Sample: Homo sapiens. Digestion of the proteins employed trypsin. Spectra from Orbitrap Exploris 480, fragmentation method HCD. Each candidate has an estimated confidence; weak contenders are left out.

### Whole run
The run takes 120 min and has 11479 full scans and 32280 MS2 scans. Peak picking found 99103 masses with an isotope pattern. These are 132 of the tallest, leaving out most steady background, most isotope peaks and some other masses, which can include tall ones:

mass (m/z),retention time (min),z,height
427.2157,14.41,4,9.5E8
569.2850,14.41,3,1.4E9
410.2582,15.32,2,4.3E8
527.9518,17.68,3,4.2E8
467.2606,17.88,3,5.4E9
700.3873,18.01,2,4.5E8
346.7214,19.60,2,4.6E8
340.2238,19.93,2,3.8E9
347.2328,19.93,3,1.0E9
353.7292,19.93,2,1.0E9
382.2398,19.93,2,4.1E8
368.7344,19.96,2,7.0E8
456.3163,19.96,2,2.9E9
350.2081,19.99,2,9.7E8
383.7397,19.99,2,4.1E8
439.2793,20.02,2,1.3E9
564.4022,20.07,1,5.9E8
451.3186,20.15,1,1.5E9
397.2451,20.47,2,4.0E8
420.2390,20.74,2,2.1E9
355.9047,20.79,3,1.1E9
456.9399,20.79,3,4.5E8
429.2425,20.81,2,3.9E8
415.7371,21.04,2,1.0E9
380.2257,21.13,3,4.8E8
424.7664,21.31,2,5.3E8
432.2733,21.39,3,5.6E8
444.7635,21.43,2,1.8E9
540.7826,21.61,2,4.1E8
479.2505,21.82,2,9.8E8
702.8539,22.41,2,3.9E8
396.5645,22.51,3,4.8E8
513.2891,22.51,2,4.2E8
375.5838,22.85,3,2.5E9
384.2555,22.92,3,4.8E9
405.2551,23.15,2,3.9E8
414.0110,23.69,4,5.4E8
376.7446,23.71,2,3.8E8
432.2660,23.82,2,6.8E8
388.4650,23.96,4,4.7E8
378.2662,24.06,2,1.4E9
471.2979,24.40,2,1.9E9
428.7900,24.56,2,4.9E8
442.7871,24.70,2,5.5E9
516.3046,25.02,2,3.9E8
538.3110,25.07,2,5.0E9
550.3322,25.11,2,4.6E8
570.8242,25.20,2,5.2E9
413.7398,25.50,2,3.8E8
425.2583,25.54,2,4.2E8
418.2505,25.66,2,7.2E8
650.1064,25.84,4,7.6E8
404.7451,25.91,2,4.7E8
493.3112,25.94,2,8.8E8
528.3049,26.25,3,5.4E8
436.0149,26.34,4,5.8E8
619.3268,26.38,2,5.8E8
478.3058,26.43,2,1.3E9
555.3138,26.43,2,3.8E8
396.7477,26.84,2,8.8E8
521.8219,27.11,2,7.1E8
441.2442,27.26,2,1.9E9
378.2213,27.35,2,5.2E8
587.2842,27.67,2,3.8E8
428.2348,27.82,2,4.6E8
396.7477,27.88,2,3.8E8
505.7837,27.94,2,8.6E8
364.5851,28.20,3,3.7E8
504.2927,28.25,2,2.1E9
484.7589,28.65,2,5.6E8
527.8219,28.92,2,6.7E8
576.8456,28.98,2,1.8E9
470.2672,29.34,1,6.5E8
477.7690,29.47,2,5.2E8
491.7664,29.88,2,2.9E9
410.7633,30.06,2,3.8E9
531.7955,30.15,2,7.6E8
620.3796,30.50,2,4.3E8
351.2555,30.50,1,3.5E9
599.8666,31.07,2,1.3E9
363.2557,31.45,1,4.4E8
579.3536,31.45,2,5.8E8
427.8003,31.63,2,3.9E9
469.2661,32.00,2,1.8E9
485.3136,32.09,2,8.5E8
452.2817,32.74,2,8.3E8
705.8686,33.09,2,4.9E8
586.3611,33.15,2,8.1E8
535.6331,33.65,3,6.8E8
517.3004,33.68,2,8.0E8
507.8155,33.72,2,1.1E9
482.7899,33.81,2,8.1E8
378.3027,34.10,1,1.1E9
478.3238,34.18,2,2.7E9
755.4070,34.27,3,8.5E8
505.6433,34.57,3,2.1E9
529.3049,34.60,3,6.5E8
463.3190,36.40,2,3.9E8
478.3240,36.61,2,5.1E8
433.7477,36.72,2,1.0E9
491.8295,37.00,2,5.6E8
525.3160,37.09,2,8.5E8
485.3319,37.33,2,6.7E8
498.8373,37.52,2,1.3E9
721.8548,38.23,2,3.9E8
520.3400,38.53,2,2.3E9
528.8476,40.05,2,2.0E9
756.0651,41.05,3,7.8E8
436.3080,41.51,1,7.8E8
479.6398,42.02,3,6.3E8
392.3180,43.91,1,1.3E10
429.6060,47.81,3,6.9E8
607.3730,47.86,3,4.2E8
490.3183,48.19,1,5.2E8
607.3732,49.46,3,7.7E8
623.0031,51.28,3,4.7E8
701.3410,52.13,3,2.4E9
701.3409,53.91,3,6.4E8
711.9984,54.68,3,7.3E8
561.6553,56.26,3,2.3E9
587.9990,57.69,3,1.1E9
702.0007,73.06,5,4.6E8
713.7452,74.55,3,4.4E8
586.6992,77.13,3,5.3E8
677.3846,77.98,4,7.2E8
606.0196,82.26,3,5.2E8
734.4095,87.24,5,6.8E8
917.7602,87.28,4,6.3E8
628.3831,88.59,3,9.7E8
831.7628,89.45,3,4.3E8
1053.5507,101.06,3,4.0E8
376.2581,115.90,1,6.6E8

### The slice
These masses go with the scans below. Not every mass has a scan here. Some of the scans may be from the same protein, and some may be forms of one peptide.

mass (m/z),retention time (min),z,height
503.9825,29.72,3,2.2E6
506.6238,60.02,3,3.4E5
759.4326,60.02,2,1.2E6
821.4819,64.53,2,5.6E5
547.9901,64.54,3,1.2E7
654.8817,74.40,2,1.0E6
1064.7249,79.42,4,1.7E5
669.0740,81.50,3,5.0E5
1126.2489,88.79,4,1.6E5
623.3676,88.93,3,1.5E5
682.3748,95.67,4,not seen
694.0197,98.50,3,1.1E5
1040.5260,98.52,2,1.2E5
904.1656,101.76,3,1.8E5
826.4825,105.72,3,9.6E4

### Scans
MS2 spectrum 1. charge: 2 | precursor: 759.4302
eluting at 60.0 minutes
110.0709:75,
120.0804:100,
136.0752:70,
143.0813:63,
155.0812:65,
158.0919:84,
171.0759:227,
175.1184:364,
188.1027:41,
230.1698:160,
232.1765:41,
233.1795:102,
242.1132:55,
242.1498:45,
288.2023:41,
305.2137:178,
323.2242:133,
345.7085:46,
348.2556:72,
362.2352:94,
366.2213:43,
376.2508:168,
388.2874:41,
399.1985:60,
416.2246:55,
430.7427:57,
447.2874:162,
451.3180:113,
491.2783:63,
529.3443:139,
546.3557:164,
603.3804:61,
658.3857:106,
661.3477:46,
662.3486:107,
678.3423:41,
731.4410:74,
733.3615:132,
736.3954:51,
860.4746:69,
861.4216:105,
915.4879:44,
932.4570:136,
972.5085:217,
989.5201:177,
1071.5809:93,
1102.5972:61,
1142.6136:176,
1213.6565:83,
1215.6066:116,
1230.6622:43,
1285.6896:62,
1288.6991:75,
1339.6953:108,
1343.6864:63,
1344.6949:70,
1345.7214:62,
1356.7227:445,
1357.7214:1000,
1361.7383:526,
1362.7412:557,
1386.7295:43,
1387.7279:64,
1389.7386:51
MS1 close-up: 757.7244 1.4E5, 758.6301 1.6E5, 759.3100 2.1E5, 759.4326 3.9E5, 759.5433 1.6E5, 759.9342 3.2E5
Best hit: (tmtpro)-AAVGQEEIQLR - high, 99%
Matched peaks: 158.0919 y1-NH3, 175.1184 y1, 288.2023 y2, 305.2137 intact tag, 348.2556 a1, 376.2508 b1, 447.2874 b2, 529.3443 y4, 546.3557 b3, 603.3804 b4, 658.3857 y5, 731.4410 b5, 860.4746 b6, 915.4879 y7, 972.5085 y8, 989.5201 b7, 1071.5809 y9, 1102.5972 b8, 1142.6136 y10, 1230.6622 b9

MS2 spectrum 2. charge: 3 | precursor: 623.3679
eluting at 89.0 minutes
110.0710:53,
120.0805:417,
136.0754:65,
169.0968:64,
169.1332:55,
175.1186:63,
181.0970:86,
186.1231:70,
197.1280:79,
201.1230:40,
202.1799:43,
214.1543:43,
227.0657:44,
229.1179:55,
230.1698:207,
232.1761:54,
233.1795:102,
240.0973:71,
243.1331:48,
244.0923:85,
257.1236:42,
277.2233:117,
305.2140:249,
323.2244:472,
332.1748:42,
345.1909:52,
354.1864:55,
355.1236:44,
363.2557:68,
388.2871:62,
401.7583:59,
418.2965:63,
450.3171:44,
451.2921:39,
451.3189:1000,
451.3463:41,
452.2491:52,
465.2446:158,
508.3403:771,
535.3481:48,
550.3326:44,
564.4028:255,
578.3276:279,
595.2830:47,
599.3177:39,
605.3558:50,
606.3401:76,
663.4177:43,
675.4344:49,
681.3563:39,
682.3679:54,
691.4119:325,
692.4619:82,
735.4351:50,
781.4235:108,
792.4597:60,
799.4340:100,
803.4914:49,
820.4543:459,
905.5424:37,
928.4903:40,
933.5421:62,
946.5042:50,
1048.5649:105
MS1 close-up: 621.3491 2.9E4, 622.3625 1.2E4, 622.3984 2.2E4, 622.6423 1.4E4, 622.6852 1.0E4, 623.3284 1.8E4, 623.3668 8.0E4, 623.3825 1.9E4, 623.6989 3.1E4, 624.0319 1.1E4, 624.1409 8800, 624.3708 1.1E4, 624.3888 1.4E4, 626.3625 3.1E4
Best hit: (tmtpro)-C(cam)LLELDQQIK(tmtpro) - fairly high, 90%
Matched peaks: 305.2140 intact tag, 451.3189 y1, 465.2446 b1, 550.3326 a2, 564.4028 y2, 578.3276 b2, 663.4177 a3, 675.4344 y3-NH3, 691.4119 b3, 692.4619 y3, 792.4597 a4, 803.4914 y4-NH3, 820.4543 b4, 905.5424 a5, 933.5421 b5, 1048.5649 b6

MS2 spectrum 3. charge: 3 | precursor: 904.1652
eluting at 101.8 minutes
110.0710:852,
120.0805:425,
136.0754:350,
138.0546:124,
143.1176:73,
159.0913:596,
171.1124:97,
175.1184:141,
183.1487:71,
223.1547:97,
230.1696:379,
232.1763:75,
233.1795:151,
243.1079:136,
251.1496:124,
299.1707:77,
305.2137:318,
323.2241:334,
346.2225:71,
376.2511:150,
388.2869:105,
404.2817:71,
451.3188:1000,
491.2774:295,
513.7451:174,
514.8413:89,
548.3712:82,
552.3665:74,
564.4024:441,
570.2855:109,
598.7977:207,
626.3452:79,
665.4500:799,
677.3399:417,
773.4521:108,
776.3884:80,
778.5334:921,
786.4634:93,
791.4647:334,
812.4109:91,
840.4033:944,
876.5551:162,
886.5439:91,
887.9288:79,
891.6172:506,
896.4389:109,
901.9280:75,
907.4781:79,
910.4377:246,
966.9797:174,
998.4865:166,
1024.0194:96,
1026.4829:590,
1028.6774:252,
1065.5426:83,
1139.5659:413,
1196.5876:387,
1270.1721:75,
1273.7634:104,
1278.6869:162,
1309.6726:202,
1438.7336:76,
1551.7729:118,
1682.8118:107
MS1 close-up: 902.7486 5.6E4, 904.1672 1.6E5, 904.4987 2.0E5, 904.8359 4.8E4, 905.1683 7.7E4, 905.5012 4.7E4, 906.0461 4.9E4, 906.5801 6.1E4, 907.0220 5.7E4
Best hit: (tmtpro)-ADGEYWLGLQNMHLLTLK(tmtpro) - high, 99%
Matched peaks: 110.0710 immonium H, 136.0754 immonium Y, 143.1176 internal-LG-CO, 159.0913 immonium W, 171.1124 internal-LG, 223.1547 internal-HL-CO, 243.1079 internal-QN, 251.1496 internal-HL, 299.1707 internal-GLQ, 305.2137 intact tag, 376.2511 b1, 451.3188 y1, 491.2774 b2, 514.8413 y6++, 564.4024 y2, 665.4500 y3, 677.3399 b4, 778.5334 y4, 786.4634 y11++, 812.4109 a5, 840.4033 b5, 891.6172 y5, 901.9280 b13-NH3++, 910.4377 b13++, 966.9797 b14++, 998.4865 a6, 1026.4829 b6, 1028.6774 y6, 1065.5426 b16-NH3++, 1139.5659 b7, 1196.5876 b8, 1273.7634 y8, 1309.6726 b9, 1551.7729 b11, 1682.8118 b12

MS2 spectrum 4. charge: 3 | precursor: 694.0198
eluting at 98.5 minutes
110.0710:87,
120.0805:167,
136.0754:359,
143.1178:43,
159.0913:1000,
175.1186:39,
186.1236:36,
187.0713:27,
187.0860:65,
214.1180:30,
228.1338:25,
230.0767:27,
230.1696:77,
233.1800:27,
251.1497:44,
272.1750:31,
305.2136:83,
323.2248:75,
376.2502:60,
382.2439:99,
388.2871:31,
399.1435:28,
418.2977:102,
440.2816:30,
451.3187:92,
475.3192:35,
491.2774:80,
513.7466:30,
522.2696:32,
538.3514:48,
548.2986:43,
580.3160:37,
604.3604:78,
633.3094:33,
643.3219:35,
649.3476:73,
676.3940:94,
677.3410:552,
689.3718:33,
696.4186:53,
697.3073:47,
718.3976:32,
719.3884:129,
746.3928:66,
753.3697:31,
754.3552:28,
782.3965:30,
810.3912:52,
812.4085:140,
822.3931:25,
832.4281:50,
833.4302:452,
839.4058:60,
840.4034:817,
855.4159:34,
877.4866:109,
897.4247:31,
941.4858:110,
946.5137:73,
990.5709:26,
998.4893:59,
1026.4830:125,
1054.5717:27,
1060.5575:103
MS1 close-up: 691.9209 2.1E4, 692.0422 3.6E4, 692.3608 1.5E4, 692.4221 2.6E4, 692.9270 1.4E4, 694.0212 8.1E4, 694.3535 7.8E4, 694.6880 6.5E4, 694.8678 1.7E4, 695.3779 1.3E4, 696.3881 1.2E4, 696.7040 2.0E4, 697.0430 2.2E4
Relative to scan 3, this peptide measures about 630.44 Da lighter. Recurring here: that scan's b1, b2, b4, b5 and b6. Shifted by that mass: scan 3's y8 to 643.3219 (y5 here).
Best hit: (tmtpro)-ADGEYWLGLQNM(ox)HLL - high, 99%
Matched peaks: 110.0710 immonium H, 136.0754 immonium Y, 159.0913 immonium W, 187.0713 internal-GE, 251.1497 internal-HL, 305.2136 intact tag, 376.2502 b1, 382.2439 y3, 399.1435 internal-NM(ox)H, 491.2774 b2, 548.2986 b3, 643.3219 y5, 649.3476 a4, 677.3410 b4, 754.3552 y6-NH3, 812.4085 a5, 822.3931 b5-H2O, 840.4034 b5, 877.4866 y8-CH4SO, 941.4858 y8, 990.5709 y9-CH4SO, 998.4893 a6, 1026.4830 b6, 1054.5717 y9

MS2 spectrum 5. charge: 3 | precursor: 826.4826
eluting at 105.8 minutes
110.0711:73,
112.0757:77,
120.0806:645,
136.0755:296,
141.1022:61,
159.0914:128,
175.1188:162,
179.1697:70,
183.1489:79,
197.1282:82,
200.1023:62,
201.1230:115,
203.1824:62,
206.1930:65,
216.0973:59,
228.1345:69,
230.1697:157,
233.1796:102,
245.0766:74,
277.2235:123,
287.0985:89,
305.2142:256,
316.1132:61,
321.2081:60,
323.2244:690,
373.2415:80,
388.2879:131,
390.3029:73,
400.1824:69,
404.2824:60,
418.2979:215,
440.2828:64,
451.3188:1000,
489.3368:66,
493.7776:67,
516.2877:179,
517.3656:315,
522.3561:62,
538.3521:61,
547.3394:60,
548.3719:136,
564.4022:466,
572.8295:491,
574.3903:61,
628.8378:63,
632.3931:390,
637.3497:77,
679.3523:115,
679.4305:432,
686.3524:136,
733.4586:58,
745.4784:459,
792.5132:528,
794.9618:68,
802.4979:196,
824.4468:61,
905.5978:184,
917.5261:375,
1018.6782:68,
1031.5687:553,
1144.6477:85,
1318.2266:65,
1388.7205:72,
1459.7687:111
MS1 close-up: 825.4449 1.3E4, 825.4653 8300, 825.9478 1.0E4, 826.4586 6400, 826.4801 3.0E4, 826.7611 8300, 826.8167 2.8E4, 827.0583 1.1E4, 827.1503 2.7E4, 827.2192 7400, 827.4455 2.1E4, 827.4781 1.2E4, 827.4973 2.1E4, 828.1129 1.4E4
Best hit: (tmtpro)-IVDLGDNLEDALILDIK(tmtpro) - high, 99%
Matched peaks: 228.1345 internal-NL, 245.0766 internal-ED, 287.0985 internal-GDN, 305.2142 intact tag, 316.1132 internal-EDA, 390.3029 a1, 400.1824 internal-LGDN, 418.2979 b1, 451.3188 y1, 517.3656 b2, 564.4022 y2, 632.3931 b3, 679.4305 y3, 745.4784 b4, 792.5132 y4, 802.4979 b5, 905.5978 y5, 917.5261 b6, 1018.6782 y6, 1031.5687 b7, 1144.6477 b8, 1388.7205 b10, 1459.7687 b11

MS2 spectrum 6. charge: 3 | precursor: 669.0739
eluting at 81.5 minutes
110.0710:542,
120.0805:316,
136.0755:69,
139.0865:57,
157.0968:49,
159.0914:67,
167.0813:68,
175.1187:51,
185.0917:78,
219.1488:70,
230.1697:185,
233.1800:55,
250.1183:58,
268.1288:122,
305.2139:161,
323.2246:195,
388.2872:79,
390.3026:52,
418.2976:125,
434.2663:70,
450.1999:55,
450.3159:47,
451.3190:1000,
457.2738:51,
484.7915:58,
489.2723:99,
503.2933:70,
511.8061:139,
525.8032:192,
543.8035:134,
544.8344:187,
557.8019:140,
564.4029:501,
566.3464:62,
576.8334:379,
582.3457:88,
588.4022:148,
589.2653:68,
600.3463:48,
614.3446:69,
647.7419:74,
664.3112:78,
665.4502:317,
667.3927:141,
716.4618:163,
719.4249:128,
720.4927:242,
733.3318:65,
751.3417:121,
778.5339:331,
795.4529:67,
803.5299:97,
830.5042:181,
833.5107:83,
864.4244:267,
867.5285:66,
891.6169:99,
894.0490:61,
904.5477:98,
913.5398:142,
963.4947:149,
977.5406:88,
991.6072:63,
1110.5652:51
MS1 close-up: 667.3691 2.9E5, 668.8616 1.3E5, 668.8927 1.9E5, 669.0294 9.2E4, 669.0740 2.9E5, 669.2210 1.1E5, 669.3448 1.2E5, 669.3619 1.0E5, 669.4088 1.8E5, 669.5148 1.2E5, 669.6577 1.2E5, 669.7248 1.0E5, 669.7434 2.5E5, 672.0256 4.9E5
Against scan 3, this peptide measures about 705.27 Da lighter. Recurring here: scan 3's y1, y2, y3, y4 and y5. Shifted by that mass, divided by the ion's charge: scan 3's b12 to 977.5406 (b6 here), b13++ to 557.8019 (b7++ here), b14++ to 614.3446 (b8++ here).
Best hit: (tmtpro)-LGLQNM(ox)HLLTLK(tmtpro) - high, 99%
Matched peaks: 110.0710 immonium H, 305.2139 intact tag, 390.3026 a1, 418.2976 b1, 451.3190 y1, 557.8019 b7++, 564.4029 y2, 588.4022 b3, 614.3446 b8++, 647.7419 parent-CH4SO+++, 665.4502 y3, 716.4618 b4, 778.5339 y4, 830.5042 b5, 891.6169 y5, 913.5398 b6-CH4SO, 977.5406 b6

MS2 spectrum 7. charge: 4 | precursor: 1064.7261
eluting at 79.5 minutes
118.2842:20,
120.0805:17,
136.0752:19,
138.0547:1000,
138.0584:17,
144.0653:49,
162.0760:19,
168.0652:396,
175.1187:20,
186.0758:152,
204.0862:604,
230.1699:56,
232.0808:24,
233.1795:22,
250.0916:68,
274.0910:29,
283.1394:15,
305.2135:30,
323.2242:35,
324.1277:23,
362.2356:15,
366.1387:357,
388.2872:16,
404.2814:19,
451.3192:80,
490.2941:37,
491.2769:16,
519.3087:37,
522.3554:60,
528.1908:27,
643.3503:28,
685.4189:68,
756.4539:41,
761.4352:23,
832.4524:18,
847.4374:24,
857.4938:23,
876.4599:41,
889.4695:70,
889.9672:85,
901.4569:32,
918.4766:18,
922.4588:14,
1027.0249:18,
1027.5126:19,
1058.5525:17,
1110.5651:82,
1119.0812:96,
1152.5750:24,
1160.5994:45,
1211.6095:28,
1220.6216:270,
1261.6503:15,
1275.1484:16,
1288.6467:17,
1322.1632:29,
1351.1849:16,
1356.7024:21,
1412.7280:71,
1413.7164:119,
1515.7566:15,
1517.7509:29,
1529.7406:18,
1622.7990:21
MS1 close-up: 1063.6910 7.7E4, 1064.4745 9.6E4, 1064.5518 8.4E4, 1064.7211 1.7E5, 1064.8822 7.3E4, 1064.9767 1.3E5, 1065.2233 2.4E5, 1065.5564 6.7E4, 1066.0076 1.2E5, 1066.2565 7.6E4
Best hit: (tmtpro)-VDLEDFENNTAYAK(tmtpro) plus an N-glycan near 2019 Da; its composition is open - fairly high, 90%
Matched peaks: 120.0805 immonium F, 136.0752 immonium Y, 138.0547 oxonium HexNAc fragment, 144.0653 oxonium HexNAc fragment, 168.0652 oxonium HexNAc-2H2O, 186.0758 oxonium HexNAc-H2O, 204.0862 oxonium HexNAc, 274.0910 oxonium NeuAc-H2O, 305.2135 intact tag, 366.1387 oxonium HexHexNAc, 404.2814 b1, 451.3192 y1, 519.3087 b2, 522.3554 y2, 528.1908 oxonium Hex2HexNAc, 685.4189 y3, 756.4539 y4, 761.4352 b4, 876.4599 b5, 1119.0812 Y0++, 1152.5750 b7, 1220.6216 Y1++, 1322.1632 Y2++

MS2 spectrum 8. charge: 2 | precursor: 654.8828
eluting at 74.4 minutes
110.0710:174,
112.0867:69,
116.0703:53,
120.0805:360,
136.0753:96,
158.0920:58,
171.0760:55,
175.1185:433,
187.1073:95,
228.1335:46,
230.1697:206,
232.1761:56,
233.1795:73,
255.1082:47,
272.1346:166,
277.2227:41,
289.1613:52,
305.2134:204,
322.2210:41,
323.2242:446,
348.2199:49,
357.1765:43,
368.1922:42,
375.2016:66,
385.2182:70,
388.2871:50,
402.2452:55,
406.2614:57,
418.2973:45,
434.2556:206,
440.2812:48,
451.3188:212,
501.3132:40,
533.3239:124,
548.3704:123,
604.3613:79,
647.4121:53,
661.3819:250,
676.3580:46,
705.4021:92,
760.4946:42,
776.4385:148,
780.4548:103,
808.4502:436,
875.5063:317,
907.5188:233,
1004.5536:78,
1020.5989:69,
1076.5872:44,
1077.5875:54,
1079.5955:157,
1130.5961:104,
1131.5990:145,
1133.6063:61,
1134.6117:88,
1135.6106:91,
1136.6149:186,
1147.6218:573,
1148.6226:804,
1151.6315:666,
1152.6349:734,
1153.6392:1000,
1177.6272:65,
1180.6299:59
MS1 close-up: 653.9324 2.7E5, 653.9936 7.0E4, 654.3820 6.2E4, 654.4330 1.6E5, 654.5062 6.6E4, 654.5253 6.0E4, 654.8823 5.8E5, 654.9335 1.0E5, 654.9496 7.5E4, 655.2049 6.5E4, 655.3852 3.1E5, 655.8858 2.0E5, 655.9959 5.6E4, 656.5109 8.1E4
Best hit: (tmtpro)-EVAGFVLNR - high, 99%
Matched peaks: 112.0867 immonium R-NH3, 120.0805 immonium F, 158.0920 y1-NH3, 175.1185 y1, 228.1335 internal-VAG, 272.1346 y2-NH3, 289.1613 y2, 305.2134 intact tag, 375.2016 internal-VAGF, 385.2182 y3-NH3, 402.2452 y3, 406.2614 a1, 434.2556 b1, 501.3132 y4, 533.3239 b2, 604.3613 b3, 661.3819 b4, 705.4021 y6, 776.4385 y7, 780.4548 a5, 808.4502 b5, 875.5063 y8, 907.5188 b6, 1020.5989 b7

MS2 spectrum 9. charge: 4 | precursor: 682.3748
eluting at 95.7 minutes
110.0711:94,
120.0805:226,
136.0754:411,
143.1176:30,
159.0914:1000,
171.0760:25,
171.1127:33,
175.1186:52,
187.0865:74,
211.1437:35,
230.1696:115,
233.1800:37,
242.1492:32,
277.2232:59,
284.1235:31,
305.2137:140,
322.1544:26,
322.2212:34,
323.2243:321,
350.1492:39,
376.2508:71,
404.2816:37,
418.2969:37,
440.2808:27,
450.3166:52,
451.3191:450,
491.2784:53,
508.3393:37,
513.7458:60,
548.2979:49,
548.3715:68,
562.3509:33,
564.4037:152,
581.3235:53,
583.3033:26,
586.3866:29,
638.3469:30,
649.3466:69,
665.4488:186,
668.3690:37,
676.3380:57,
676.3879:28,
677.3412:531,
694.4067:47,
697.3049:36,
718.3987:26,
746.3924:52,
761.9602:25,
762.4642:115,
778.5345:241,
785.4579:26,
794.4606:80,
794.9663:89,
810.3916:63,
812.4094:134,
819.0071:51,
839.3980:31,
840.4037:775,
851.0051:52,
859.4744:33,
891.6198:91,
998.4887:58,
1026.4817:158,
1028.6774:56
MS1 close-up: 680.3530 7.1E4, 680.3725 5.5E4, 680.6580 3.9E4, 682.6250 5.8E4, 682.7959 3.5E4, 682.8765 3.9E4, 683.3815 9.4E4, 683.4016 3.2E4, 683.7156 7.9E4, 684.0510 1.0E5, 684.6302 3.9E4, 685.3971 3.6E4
Against scan 3, this peptide measures about 16.00 Da heavier. The peaks in common include that scan's b5, b6, y1, y2, y3, y4, y5 and y6. Shifted by that mass, divided by the ion's charge: that scan's y11++ to 794.4606.
Best hit: (tmtpro)-ADGEYWLGLQNM(ox)HLLTLK(tmtpro) - high, 99%
Matched peaks: 110.0711 immonium H, 136.0754 immonium Y, 143.1176 internal-LG-CO, 159.0914 immonium W, 171.1127 internal-LG, 242.1492 internal-LQ, 305.2137 intact tag, 322.1544 internal-YW-CO, 350.1492 internal-YW, 376.2508 b1, 451.3191 y1, 491.2784 b2, 548.2979 b3, 564.4037 y2, 649.3466 a4, 665.4488 y3, 677.3412 b4, 762.4642 y11-CH4SO++, 778.5345 y4, 785.4579 y11-H2O++, 794.4606 y11++, 794.9663 y11++ M+1, 812.4094 a5, 819.0071 y12-CH4SO++, 840.4037 b5, 851.0051 y12++, 891.6198 y5, 998.4887 a6, 1026.4817 b6, 1028.6774 y6

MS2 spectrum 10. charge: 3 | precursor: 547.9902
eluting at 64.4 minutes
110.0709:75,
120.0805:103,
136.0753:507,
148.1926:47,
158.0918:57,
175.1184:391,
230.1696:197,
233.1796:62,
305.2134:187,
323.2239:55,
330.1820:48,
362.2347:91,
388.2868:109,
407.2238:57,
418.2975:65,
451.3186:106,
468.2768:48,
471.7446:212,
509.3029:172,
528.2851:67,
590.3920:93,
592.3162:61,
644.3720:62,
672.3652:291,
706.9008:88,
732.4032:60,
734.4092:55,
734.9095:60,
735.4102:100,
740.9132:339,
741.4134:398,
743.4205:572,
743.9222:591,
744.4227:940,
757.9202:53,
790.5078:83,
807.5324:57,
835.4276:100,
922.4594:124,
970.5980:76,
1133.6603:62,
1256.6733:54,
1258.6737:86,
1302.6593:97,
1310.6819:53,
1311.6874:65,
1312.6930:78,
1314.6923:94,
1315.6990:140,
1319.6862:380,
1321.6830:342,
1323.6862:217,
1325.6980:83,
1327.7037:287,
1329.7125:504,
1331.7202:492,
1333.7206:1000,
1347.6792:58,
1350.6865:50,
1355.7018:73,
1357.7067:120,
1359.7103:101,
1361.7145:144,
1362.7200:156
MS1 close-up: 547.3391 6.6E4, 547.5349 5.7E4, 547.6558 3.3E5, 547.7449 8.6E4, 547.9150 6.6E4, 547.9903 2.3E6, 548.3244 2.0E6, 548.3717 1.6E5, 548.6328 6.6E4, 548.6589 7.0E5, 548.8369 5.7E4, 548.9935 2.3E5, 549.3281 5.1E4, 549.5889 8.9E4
Best hit: (tmtpro)-GFYYSLK(tmtpro)R - high, 99%
Matched peaks: 120.0805 immonium F, 136.0753 immonium Y, 158.0918 y1-NH3, 175.1184 y1, 305.2134 intact tag, 362.2347 b1, 509.3029 b2, 590.3920 y2-NH3, 644.3720 a3, 672.3652 b3, 790.5078 y4-NH3, 807.5324 y4, 835.4276 b4, 922.4594 b5, 970.5980 y5, 1133.6603 y6

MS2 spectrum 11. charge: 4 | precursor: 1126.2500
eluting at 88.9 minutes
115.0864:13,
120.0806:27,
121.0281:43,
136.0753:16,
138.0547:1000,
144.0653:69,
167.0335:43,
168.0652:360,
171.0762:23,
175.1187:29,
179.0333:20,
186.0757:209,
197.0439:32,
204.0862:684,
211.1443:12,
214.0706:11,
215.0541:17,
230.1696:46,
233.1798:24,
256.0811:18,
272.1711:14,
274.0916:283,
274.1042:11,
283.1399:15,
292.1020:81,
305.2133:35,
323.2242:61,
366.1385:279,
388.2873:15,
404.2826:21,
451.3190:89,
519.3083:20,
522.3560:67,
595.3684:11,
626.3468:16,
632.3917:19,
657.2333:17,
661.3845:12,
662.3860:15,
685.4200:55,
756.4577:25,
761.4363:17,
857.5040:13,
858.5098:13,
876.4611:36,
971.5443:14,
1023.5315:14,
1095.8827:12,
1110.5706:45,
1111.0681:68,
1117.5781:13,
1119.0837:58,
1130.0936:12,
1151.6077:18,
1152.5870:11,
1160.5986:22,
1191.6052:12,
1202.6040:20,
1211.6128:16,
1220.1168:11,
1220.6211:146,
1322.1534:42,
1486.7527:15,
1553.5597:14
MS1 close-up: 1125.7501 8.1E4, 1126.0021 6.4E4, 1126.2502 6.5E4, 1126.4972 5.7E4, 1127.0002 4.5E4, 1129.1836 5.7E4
Best hit: (tmtpro)-VDLEDFENNTAYAK(tmtpro) with an N-glycan of about 2264 Da, composition not settled, taking the precursor as the M+1 isotope peak - fairly high, 90%
Matched peaks: 120.0806 immonium F, 136.0753 immonium Y, 138.0547 oxonium HexNAc fragment, 144.0653 oxonium HexNAc fragment, 168.0652 oxonium HexNAc-2H2O, 186.0757 oxonium HexNAc-H2O, 204.0862 oxonium HexNAc, 305.2133 intact tag, 366.1385 oxonium HexHexNAc, 404.2826 b1, 451.3190 y1, 519.3083 b2, 522.3560 y2, 632.3917 b3, 685.4200 y3, 756.4577 y4, 761.4363 b4, 857.5040 y5, 858.5098 y5 M+1, 876.4611 b5, 971.5443 y6, 1023.5315 b6, 1119.0837 Y0++, 1220.6211 Y1++, 1322.1534 Y2++

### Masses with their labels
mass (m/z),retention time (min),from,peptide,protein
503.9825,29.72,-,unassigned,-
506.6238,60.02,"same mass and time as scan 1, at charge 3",(tmtpro)-AAVGQEEIQLR,SPTA1
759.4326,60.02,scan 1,(tmtpro)-AAVGQEEIQLR,SPTA1
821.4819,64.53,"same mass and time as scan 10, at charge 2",(tmtpro)-GFYYSLK(tmtpro)R,MFAP4
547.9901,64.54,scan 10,(tmtpro)-GFYYSLK(tmtpro)R,MFAP4
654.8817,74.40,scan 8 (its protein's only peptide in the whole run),(tmtpro)-EVAGFVLNR,CRYL1 (rests on one peptide)
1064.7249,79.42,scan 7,(tmtpro)-VDLEDFENNTAYAK(tmtpro) carrying about 2019 Da of N-glycan of unsettled composition,MFAP4
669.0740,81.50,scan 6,(tmtpro)-LGLQNM(ox)HLLTLK(tmtpro),MFAP4
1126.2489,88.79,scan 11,"(tmtpro)-VDLEDFENNTAYAK(tmtpro) plus an N-glycan near 2264 Da; its composition is open, taking the precursor as the M+1 isotope peak",MFAP4
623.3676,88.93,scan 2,(tmtpro)-C(cam)LLELDQQIK(tmtpro),SPTA1
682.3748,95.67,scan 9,(tmtpro)-ADGEYWLGLQNM(ox)HLLTLK(tmtpro),MFAP4
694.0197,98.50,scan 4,(tmtpro)-ADGEYWLGLQNM(ox)HLL,MFAP4
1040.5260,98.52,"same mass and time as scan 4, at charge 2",(tmtpro)-ADGEYWLGLQNM(ox)HLL,MFAP4
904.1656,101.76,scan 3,(tmtpro)-ADGEYWLGLQNMHLLTLK(tmtpro),MFAP4
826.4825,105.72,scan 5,(tmtpro)-IVDLGDNLEDALILDIK(tmtpro),SPTA1

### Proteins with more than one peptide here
- Scans 1, 2 and 5: 3 peptides of Spectrin alpha chain, erythrocytic 1 (SPTA1, P02549). These scans cover residues 1783-1793, 2101-2110 and 2216-2232 of its 2419 residues.
- Scans 3, 4, 6, 7, 9, 10 and 11: 5 peptides of Microfibril-associated glycoprotein 4 (MFAP4, P55083). These scans cover residues 106-123, 130-143 and 240-247 of its 255 residues.